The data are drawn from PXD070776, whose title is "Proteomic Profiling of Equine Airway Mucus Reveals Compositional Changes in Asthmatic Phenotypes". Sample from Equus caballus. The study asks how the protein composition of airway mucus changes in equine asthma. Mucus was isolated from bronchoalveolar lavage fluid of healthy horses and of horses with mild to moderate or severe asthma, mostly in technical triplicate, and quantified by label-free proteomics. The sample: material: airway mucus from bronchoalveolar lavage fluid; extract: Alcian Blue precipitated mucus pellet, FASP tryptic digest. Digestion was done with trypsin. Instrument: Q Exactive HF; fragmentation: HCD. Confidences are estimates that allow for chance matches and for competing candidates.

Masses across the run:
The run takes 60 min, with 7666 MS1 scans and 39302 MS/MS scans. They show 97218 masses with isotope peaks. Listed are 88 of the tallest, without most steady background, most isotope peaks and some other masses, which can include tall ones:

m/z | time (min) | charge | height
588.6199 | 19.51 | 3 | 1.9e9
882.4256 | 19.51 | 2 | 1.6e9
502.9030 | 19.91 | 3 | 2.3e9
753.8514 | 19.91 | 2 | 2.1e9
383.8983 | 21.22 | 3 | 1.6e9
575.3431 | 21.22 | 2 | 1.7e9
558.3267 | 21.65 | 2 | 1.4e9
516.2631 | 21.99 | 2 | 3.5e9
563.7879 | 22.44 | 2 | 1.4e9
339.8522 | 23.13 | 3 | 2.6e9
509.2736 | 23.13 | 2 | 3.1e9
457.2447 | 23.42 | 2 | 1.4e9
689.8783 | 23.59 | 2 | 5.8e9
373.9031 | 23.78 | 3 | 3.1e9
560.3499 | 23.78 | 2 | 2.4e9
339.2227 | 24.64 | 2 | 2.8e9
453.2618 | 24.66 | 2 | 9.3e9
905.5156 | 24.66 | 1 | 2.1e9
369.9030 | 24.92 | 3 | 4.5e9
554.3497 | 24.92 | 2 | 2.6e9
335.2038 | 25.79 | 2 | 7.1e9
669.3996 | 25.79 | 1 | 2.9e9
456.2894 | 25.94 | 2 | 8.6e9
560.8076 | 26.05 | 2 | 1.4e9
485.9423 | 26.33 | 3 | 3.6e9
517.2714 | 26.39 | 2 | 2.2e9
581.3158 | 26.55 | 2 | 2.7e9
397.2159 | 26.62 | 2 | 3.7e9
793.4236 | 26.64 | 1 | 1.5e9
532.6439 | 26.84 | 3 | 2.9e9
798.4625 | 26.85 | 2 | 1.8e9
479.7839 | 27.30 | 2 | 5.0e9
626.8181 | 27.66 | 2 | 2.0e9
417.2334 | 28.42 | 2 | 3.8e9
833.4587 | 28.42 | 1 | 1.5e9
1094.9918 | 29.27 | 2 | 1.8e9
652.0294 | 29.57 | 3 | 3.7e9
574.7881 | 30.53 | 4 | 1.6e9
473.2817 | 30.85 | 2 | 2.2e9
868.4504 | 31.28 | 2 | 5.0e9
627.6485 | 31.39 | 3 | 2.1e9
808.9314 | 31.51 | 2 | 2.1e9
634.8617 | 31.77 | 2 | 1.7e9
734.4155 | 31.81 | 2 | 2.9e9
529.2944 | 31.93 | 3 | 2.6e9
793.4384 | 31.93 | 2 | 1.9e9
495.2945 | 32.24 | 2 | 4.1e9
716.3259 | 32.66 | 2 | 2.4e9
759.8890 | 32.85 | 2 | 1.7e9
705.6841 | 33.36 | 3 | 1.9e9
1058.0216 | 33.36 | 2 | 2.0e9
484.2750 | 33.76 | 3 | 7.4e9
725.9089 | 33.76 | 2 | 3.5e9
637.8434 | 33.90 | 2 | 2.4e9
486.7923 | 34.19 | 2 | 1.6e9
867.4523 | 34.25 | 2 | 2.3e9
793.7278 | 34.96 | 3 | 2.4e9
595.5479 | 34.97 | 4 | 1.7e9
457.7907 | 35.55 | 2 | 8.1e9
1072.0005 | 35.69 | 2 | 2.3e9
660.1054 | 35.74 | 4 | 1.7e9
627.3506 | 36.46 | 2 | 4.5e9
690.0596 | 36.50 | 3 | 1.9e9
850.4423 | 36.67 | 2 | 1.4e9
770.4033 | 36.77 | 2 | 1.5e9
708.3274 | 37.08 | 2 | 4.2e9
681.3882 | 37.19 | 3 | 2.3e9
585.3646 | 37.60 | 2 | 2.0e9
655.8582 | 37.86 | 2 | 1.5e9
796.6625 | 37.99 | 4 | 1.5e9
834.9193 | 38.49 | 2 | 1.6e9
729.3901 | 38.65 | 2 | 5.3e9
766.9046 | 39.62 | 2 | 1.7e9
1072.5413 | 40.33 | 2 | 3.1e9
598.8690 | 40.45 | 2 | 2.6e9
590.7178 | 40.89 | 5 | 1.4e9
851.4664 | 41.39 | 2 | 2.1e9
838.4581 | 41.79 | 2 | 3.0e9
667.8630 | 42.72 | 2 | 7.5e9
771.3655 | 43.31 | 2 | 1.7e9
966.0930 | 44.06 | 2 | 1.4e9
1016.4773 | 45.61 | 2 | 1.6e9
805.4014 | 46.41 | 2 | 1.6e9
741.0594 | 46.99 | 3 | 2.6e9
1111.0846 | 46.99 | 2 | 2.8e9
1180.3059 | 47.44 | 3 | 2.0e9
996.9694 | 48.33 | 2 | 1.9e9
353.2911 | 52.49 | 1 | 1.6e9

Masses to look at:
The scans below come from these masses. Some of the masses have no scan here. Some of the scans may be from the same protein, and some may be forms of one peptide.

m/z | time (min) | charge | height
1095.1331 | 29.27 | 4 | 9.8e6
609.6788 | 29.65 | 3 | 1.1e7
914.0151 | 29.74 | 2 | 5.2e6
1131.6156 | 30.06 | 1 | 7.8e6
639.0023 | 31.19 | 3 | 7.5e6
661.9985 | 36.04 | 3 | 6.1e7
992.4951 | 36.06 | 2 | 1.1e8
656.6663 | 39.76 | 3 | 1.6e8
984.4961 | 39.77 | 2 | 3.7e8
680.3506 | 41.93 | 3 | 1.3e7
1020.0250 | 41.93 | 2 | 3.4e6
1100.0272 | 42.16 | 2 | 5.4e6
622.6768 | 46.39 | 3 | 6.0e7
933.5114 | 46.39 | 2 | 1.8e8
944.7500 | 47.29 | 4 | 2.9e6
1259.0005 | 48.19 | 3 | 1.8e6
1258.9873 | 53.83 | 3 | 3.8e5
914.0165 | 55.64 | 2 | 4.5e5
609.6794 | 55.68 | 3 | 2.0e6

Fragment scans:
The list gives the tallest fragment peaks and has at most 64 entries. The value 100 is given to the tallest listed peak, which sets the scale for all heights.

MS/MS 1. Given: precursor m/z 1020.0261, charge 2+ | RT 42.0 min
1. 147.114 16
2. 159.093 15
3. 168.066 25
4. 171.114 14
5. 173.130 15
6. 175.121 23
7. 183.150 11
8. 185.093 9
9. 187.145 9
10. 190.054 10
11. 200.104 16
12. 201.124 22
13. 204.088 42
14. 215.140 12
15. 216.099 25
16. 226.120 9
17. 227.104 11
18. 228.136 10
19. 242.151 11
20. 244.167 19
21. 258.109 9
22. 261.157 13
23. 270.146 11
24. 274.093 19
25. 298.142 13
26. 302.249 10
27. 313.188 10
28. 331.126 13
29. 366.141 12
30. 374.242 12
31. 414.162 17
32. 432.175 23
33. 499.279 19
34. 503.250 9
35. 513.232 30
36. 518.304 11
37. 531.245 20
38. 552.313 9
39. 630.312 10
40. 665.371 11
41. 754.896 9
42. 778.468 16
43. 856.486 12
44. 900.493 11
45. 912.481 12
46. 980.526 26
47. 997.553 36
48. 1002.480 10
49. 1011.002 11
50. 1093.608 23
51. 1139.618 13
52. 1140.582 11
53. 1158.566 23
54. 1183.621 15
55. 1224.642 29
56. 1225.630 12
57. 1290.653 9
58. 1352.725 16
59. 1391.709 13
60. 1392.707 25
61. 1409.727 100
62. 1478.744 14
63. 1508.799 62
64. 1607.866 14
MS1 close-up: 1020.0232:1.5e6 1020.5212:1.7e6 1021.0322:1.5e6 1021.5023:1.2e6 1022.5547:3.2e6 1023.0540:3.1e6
Putative peptide: SQDTVVGQMLSDLFTNRK, probability 0.99
Source protein: Carboxylic ester hydrolase (LOC100050685, A0A9L0SFT5)
Fragment annotation:
y12	1409.727
y13	1508.799
b5-H2O	513.232
y10	1224.642
y8	980.526
b2	216.099
y12-NH3	1392.707
b4	432.175
y9	1093.608
internal TV	201.124
b5	531.245
b4-H2O	414.162
y6	778.468
y11	1352.725
y1	147.114
internal TV-CO	173.130
y14	1607.866
b3	331.126
y12-H2O	1391.709
y16²⁺	912.481
prec-H2O²⁺	1011.002
y4	518.304
y5	665.371
b6	630.312
a5	503.250
y13²⁺	754.896

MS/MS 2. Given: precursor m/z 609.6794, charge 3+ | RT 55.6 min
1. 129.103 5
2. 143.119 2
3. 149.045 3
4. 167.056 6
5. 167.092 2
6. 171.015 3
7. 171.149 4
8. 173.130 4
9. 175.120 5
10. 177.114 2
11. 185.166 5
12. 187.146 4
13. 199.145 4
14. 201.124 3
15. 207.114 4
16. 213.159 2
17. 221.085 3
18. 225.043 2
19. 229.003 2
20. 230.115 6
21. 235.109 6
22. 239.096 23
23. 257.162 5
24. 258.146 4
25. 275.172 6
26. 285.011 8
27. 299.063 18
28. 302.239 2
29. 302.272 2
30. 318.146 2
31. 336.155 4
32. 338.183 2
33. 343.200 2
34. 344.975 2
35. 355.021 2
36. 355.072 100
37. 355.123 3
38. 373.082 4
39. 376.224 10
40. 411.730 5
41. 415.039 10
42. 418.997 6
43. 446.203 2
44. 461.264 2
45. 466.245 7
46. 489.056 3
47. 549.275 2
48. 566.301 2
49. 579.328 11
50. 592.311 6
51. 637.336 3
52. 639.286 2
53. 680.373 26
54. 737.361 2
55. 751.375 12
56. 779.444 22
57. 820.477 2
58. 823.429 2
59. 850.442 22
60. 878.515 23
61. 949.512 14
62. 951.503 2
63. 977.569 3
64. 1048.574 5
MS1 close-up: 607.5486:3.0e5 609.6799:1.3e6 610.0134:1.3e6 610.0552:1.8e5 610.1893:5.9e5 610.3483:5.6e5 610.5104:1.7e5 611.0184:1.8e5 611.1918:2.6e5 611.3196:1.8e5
Putative peptide: VLSAHENVVVVTIQYR, probability 0.99
Source protein: Carboxylic ester hydrolase (LOC100050685, A0A9L0SFT5)
Fragment annotation:
y5	680.373
y7	878.515
y6	779.444
b8	850.442
b9	949.512
b7	751.375
y4	579.328
y3	466.245
b10	1048.574
y1	175.120
a2	185.166
b6	637.336
y8	977.569
y2	338.183
internal TIQ	343.200
b2	213.159

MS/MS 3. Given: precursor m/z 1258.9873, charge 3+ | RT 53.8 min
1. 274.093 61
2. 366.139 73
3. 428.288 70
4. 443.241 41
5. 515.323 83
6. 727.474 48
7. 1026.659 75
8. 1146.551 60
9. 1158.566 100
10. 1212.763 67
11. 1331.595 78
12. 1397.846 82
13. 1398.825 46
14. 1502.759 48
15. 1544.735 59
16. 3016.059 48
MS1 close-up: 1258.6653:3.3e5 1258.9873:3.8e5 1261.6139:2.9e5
Putative peptide: WVQENIANFGGDPGSVTIFGQ(+0.98)SAGGASVSVLVLSPLAK picked at isotope +1, probability 0.25 or WVQENIANFGGDPGSVTIFGQSAGGASVSVLVLSPLAK picked at isotope +2, probability 0.15 or WVQEN(+0.98)IANFGGDPGSVTIFGQSAGGASVSVLVLSPLAK picked at isotope +1, probability 0.10 or WVQENIAN(+0.98)FGGDPGSVTIFGQSAGGASVSVLVLSPLAK picked at isotope +1, probability 0.05 or none of these, probability 0.45
The 1 Da shift has two readings: isotope or deamidation.
Source protein: Carboxylic ester hydrolase (LOC100050685, A0A9L0SFT5), if the peptide is right
Fragment annotation, assuming the first:
y5	515.323
y15	1397.846
b12	1331.595
y10	1026.659
y4	428.288
y12	1212.763
y7	727.474

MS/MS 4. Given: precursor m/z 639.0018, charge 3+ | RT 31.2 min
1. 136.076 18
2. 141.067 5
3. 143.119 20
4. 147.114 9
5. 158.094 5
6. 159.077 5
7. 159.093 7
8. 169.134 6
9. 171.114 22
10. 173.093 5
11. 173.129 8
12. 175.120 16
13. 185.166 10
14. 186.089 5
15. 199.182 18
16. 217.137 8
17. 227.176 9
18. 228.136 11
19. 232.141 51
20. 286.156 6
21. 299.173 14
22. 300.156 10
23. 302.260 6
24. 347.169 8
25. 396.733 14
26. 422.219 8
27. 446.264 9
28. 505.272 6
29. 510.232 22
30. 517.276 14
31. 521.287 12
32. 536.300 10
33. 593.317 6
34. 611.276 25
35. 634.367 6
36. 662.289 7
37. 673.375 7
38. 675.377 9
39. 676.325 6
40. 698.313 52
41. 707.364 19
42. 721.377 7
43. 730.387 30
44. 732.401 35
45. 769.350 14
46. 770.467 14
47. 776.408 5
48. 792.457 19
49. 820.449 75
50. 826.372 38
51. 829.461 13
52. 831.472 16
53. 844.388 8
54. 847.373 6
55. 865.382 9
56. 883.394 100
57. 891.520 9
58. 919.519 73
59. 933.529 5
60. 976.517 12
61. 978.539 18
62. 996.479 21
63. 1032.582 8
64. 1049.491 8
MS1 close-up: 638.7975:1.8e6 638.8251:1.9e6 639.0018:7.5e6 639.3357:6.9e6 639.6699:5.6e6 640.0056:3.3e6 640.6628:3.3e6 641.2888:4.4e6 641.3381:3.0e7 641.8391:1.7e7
Putative peptide: VWIHGGGLVLGGASTYDGR, probability 0.99
Source protein: Carboxylic ester hydrolase (LOC100050685, A0A9L0SFT5)
Fragment annotation:
y9	883.394
b8	820.449
b9	919.519
y6	698.313
y2	232.141
y8	826.372
y5	611.276
internal GL	171.114
y4	510.232
y10	996.479
internal GL-CO	143.119
b7	707.364
a8	792.457
imm(Y)	136.076
y1	175.120
y7	769.350
internal LGGA	299.173
internal GGL	228.136
b4	536.300
a9	891.520
y9-H2O	865.382
y3	347.169
imm(W)	159.093
b2	286.156
b5	593.317
y1-NH3	158.094
internal AS	159.077
internal GGA	186.089
internal AS-H2O	141.067

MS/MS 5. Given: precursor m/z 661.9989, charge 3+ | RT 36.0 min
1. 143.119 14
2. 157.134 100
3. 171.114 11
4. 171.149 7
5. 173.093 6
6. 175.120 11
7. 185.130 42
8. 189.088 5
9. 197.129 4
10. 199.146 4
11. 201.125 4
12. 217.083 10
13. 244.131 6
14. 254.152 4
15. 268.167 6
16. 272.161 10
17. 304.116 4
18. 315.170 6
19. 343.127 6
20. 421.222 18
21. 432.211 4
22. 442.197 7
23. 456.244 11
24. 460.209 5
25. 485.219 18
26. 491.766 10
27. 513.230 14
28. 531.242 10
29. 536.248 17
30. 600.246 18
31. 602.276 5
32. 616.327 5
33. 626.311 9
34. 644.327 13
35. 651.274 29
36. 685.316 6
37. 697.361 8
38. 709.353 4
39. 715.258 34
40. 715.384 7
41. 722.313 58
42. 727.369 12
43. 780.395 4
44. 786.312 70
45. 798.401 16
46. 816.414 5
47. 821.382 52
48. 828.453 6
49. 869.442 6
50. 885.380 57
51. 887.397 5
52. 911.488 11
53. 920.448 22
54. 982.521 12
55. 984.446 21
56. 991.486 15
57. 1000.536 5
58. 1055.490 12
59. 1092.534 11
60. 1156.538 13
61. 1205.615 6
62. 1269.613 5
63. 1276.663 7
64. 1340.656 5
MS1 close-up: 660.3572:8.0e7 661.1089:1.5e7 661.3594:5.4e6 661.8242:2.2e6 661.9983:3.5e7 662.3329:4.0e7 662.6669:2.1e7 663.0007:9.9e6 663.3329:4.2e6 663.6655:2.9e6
Putative peptide: AISESGVALTAVVADDYM(+15.99)R, probability 0.99
Source protein: Carboxylic ester hydrolase (LOC100050685, A0A9L0SFT5)
Fragment annotation:
a2	157.134
y6	786.312
y6-CH4SO	722.313
y7	885.380
y7-CH4SO	821.382
b2	185.130
y5-CH4SO	651.274
y8-CH4SO	920.448
y8	984.446
y3-CH4SO	421.222
y4	600.246
y3	485.219
y4-CH4SO	536.248
y9-CH4SO	991.486
internal VA-CO	143.119
b7	644.327
y10	1156.538
y9	1055.490
b11-H2O	982.521
y1	175.120
b10-H2O	911.488
y10-CH4SO	1092.534
internal VA	171.114
b3	272.161
internal SE	217.083
b7-H2O	626.311
b8-H2O	697.361
y12-CH4SO	1276.663
internal VV-CO	171.149
b9	828.453
internal SGV	244.131
internal SGVA	315.170
internal TA	173.093
y11-CH4SO	1205.615
y11	1269.613
y12	1340.656
b11	1000.536
internal SE-CO	189.088
internal SES	304.116
b3-H2O	254.152
internal VV	199.146
internal IS	201.125

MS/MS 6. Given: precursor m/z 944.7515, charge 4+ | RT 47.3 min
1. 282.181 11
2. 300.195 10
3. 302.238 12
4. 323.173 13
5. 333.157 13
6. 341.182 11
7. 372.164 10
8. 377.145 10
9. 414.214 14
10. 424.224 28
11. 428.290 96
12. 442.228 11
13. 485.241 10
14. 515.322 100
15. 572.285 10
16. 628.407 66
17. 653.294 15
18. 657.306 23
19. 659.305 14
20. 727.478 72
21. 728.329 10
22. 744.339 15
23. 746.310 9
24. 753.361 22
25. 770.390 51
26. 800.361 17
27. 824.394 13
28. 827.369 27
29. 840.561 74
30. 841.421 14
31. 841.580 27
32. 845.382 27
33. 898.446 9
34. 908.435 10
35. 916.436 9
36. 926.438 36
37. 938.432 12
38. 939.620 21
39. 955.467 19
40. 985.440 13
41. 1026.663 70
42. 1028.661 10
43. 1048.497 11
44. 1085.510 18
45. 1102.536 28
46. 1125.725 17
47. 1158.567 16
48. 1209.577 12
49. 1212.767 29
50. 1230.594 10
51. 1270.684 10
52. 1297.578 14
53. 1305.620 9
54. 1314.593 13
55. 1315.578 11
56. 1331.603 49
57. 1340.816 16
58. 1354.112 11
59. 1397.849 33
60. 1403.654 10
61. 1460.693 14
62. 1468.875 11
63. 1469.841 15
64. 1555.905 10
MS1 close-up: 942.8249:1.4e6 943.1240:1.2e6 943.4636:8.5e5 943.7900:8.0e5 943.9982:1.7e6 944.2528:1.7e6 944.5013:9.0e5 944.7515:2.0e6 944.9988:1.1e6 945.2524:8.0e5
Putative peptide: WVQENIANFGGDPGSVTIFGQSAGGASVSVLVLSPLAK picked at isotope +3, probability 0.98
Source protein: Carboxylic ester hydrolase (LOC100050685, A0A9L0SFT5)
Fragment annotation:
y5	515.322
y4	428.290
y8	840.561
y7	727.478
y10	1026.663
y6	628.407
b6	770.390
b12	1331.603
y15	1397.849
y12	1212.767
b9	1102.536
b5	657.306
b6-NH3	753.361
y9	939.620
b8	955.467
b9-NH3	1085.510
y11	1125.725
y14	1340.816
b3	414.214
b7	841.421
internal ANF	333.157
b12-NH3	1314.593
b7-NH3	824.394
b8-NH3	938.432
internal PGSV	341.182
internal PLA	282.181
y16	1468.875
internal SVL	300.195
y17	1555.905
internal FGGD	377.145
y27-NH3²⁺	1270.684
internal QENI	485.241

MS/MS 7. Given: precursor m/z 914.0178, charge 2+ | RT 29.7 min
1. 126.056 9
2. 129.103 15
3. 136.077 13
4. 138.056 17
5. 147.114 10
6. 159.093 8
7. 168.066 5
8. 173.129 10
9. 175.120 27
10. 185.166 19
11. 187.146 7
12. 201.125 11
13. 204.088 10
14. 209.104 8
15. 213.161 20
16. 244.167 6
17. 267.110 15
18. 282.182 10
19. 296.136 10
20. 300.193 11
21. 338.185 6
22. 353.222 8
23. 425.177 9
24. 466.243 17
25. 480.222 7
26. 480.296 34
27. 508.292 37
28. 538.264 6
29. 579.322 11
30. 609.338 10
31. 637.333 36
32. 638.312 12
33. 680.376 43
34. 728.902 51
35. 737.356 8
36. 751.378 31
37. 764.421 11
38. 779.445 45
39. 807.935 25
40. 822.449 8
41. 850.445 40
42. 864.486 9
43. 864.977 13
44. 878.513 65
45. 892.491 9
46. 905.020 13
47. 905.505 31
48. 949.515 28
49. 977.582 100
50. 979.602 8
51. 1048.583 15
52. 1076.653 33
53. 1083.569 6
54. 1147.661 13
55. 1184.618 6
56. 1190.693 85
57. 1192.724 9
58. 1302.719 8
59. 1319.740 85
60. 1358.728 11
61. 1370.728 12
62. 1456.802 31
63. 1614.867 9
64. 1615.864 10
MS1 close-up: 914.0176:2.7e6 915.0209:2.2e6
The same neutral mass as scan 2, at another charge, but 26 min earlier. Recurring here: that scan's y1, y2, y3, y4, y5, y6, y7 and y8.
Putative peptide: VLSAHENVVVVTIQYR, probability 0.99
Source protein: Carboxylic ester hydrolase (LOC100050685, A0A9L0SFT5)
Fragment annotation:
y8	977.582
y10	1190.693
y11	1319.740
y7	878.513
y12²⁺	728.902
y6	779.445
y5	680.376
b8	850.445
b5	508.292
b6	637.333
a5	480.296
y9	1076.653
prec-NH3²⁺	905.505
y12	1456.802
b7	751.378
b9	949.515
y1	175.120
y14²⁺	807.935
b2	213.161
a2	185.166
y3	466.243
b10	1048.583
internal HE	267.110
b11	1147.661
imm(Y)	136.077
b3	300.193
internal LS	201.125
y13²⁺	764.421
y4	579.322
internal SAH	296.136
internal LS-CO	173.129
y14+i	1615.864
a6	609.338
b3-H2O	282.182
y15²⁺	864.486
internal SAHE	425.177
y14	1614.867
internal AH	209.104
a8	822.449
y11-NH3	1302.719
b4-H2O	353.222
internal HENV	480.222
y2	338.185

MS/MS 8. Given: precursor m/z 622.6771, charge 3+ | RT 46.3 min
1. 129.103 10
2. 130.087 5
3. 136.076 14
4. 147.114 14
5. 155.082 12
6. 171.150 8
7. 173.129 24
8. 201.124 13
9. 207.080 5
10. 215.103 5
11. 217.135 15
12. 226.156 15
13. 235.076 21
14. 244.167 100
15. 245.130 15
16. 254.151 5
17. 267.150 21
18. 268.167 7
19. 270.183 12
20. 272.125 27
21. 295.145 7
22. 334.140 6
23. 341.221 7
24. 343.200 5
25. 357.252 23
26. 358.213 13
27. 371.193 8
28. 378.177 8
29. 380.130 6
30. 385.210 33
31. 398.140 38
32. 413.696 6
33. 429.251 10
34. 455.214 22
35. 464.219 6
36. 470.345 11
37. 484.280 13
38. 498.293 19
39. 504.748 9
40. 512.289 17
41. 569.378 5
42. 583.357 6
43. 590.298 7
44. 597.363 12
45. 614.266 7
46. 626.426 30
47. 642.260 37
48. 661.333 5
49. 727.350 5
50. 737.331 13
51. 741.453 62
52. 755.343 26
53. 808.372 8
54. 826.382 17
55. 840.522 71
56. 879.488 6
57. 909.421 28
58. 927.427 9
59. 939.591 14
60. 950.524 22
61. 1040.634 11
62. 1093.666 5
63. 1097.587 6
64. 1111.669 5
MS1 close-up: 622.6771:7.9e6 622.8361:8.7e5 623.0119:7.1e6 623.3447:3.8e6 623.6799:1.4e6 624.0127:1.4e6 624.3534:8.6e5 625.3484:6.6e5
Putative peptide: M(+15.99)SYPFLATVVDGVLLPK, probability 0.99
Source protein: Carboxylic ester hydrolase (LOC100050685, A0A9L0SFT5)
Fragment annotation:
y2	244.167
y8	840.522
y7	741.453
b3	398.140
b5	642.260
internal DGVL	385.210
y6	626.426
b8-H2O	909.421
internal VDG	272.125
b6	755.343
internal TV-CO	173.129
y3	357.252
b2	235.076
b7	826.382
y2-H2O	226.156
internal PF	245.130
internal PF-CO	217.135
y9	939.591
y1	147.114
imm(Y)	136.076
internal PFL	358.213
internal TV	201.124
b6-H2O	737.331
internal GVL	270.183
y10	1040.634
y1-H2O	129.103
internal PFLA	429.251
b8	927.427
internal VVDG	371.193
b7-H2O	808.372
a5	614.266
b3-CH4SO	334.140
b3-H2O	380.130
a6	727.350
y1-NH3	130.087
a2	207.080
y11	1111.669
y11-H2O	1093.666
internal VD	215.103

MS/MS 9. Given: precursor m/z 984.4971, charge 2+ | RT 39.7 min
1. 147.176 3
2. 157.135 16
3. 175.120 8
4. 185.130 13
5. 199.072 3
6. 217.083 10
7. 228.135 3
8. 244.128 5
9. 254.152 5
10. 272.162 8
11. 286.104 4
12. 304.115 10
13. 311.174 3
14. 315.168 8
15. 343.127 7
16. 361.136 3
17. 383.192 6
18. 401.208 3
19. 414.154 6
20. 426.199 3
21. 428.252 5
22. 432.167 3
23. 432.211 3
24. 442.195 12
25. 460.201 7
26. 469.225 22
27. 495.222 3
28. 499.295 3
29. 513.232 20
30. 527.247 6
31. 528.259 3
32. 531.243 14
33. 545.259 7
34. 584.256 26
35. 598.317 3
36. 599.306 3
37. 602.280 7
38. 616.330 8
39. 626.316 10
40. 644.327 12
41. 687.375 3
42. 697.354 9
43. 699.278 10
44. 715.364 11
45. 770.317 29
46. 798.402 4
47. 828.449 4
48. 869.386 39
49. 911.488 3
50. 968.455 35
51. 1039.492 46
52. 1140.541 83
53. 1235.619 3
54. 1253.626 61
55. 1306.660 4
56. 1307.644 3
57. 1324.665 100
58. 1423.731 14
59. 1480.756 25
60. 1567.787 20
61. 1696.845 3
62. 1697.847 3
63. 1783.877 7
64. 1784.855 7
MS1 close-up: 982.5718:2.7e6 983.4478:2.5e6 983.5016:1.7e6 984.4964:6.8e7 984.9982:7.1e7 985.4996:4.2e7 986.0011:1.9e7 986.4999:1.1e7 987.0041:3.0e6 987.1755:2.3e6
Against scan 5, the neutral mass is about 16.00 Da lighter. Shared peaks include that scan's b2, b3, b7, b9 and y1. Shifted by that mass: scan 5's y3 to 469.225, y4 to 584.256, y6 to 770.317, y7 to 869.386, y8 to 968.455.
Putative peptide: AISESGVALTAVVADDYMR, probability 0.99
Source protein: Carboxylic ester hydrolase (LOC100050685, A0A9L0SFT5)
Fragment annotation:
y12	1324.665
y10	1140.541
y11	1253.626
y9	1039.492
y7	869.386
y8	968.455
y6	770.317
y4	584.256
y14	1480.756
y3	469.225
y15	1567.787
a2	157.135
y13	1423.731
b2	185.130
b7	644.327
b8	715.364
internal SE	217.083
internal SES	304.115
y5	699.278
b7-H2O	626.316
b8-H2O	697.354
a7	616.330
b3	272.162
internal SGVA	315.168
y1	175.120
b6	545.259
y17	1783.877
b6-H2O	527.247
b4-H2O	383.192
b3-H2O	254.152
y12-H2O	1306.660
internal SES-H2O	286.104
b9	828.449
b4	401.208
internal SESG	361.136
b10-H2O	911.488
a8	687.375
y12-NH3	1307.644
internal SE-H2O	199.072
y11-H2O	1235.619
internal GVA	228.135

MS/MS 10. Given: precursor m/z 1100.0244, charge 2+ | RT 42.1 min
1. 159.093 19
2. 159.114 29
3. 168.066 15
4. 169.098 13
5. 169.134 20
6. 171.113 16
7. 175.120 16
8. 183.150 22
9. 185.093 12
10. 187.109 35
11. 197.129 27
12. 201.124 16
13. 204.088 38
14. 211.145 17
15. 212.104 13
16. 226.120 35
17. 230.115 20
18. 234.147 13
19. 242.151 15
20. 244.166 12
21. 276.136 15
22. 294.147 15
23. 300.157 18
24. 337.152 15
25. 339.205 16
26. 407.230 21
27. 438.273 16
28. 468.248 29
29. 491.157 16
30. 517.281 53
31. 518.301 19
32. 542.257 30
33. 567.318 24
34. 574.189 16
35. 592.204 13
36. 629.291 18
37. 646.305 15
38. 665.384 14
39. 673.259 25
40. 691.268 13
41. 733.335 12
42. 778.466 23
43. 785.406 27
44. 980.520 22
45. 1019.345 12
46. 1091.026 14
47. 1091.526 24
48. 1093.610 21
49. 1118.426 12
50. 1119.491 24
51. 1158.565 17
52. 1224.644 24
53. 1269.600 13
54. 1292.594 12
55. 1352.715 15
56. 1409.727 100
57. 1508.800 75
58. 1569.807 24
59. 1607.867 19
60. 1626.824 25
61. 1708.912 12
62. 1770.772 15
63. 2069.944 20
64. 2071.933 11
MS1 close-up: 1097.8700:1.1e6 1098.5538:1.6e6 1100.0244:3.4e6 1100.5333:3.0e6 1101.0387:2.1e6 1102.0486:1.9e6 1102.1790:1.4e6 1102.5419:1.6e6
Against scan 1, this peptide measures about 160.00 Da heavier. Shared peaks include that scan's y6, y8, y9, y10, y11, y12, y13 and y14.
Putative peptide: C(+57.02)SQDTVVGQMLSDLFTNRK, probability 0.90
Source protein: Carboxylic ester hydrolase (LOC100050685, A0A9L0SFT5)
Fragment annotation:
y12	1409.727
y13	1508.800
b6-H2O	673.259
prec-NH3²⁺	1091.526
y10	1224.644
y6	778.466
y8	980.520
y9	1093.610
y4	518.301
y14	1607.867
b5-H2O	574.189
b4	491.157
y11	1352.715
prec-H2O²⁺	1091.026
y5	665.384
b6	691.268
b5	592.204
y15	1708.912

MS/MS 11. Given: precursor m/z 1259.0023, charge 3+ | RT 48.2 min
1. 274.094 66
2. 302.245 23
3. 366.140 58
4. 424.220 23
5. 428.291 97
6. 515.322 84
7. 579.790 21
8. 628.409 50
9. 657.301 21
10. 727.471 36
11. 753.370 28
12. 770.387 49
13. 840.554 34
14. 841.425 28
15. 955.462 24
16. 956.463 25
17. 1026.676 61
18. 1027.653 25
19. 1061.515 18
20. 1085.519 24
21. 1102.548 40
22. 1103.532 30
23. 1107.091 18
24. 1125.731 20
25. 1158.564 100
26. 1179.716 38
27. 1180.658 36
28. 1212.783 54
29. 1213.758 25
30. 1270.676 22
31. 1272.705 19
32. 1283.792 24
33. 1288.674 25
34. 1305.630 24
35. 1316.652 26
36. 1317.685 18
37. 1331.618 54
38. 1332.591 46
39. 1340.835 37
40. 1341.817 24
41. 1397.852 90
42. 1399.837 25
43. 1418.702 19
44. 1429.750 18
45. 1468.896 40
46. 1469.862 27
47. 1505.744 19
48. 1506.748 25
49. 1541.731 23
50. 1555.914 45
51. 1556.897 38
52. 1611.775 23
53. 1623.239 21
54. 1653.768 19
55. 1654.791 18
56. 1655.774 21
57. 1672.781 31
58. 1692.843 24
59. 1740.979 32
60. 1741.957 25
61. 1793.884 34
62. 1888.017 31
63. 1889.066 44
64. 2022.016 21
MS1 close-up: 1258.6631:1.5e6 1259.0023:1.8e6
Putative peptide: WVQENIANFGGDPGSVTIFGQSAGGASVSVLVLSPLAK picked at isotope +2, probability 0.95
Source protein: Carboxylic ester hydrolase (LOC100050685, A0A9L0SFT5)
Fragment annotation:
y4	428.291
y15	1397.852
y5	515.322
y10	1026.676
y12	1212.783
b12	1331.618
y6	628.409
b6	770.387
y17	1555.914
b9	1102.548
y16	1468.896
y14	1340.835
y7	727.471
y8	840.554
y19	1740.979
y20	1888.017
b6-NH3	753.370
b7	841.425
b8+i	956.463
y13	1283.792
b8	955.462
b9-NH3	1085.519
y27-NH3²⁺	1270.676
b5	657.301
y11	1125.731
b16-H2O	1653.768
b16-NH3	1654.791

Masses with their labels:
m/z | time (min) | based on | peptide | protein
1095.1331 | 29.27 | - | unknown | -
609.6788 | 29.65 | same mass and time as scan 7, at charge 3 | VLSAHENVVVVTIQYR | Carboxylic ester hydrolase (A0A9L0SFT5)
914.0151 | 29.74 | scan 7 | VLSAHENVVVVTIQYR | Carboxylic ester hydrolase (A0A9L0SFT5)
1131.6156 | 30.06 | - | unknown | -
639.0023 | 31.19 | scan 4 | VWIHGGGLVLGGASTYDGR | Carboxylic ester hydrolase (A0A9L0SFT5)
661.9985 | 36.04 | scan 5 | AISESGVALTAVVADDYM(+15.99)R | Carboxylic ester hydrolase (A0A9L0SFT5)
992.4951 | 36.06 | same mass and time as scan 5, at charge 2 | AISESGVALTAVVADDYM(+15.99)R | Carboxylic ester hydrolase (A0A9L0SFT5)
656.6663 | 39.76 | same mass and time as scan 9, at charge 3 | AISESGVALTAVVADDYMR | Carboxylic ester hydrolase (A0A9L0SFT5)
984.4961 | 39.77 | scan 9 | AISESGVALTAVVADDYMR | Carboxylic ester hydrolase (A0A9L0SFT5)
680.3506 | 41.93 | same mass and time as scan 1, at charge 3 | SQDTVVGQMLSDLFTNRK | Carboxylic ester hydrolase (A0A9L0SFT5)
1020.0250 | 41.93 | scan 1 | SQDTVVGQMLSDLFTNRK | Carboxylic ester hydrolase (A0A9L0SFT5)
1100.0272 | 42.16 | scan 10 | C(+57.02)SQDTVVGQMLSDLFTNRK | Carboxylic ester hydrolase (A0A9L0SFT5)
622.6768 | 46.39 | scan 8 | M(+15.99)SYPFLATVVDGVLLPK | Carboxylic ester hydrolase (A0A9L0SFT5)
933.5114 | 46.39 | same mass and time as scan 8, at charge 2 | M(+15.99)SYPFLATVVDGVLLPK | Carboxylic ester hydrolase (A0A9L0SFT5)
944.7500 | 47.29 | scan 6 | WVQENIANFGGDPGSVTIFGQSAGGASVSVLVLSPLAK picked at isotope +3 | Carboxylic ester hydrolase (A0A9L0SFT5)
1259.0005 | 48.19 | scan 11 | WVQENIANFGGDPGSVTIFGQSAGGASVSVLVLSPLAK picked at isotope +2 | Carboxylic ester hydrolase (A0A9L0SFT5)
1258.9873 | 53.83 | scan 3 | WVQENIANFGGDPGSVTIFGQ(+0.98)SAGGASVSVLVLSPLAK picked at isotope +1 (only a guess) | Carboxylic ester hydrolase (A0A9L0SFT5), if the peptide is right
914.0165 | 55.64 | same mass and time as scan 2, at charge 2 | VLSAHENVVVVTIQYR | Carboxylic ester hydrolase (A0A9L0SFT5)
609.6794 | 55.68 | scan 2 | VLSAHENVVVVTIQYR | Carboxylic ester hydrolase (A0A9L0SFT5)

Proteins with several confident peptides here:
- Scans 1, 2, 4, 5, 6, 7, 8, 9, 10 and 11: 7 peptides of Carboxylic ester hydrolase (LOC100050685, A0A9L0SFT5). These scans cover residues 88-106, 138-172, 201-238, 244-262 and 301-317 of its 550 residues. Scan 3 may belong here too.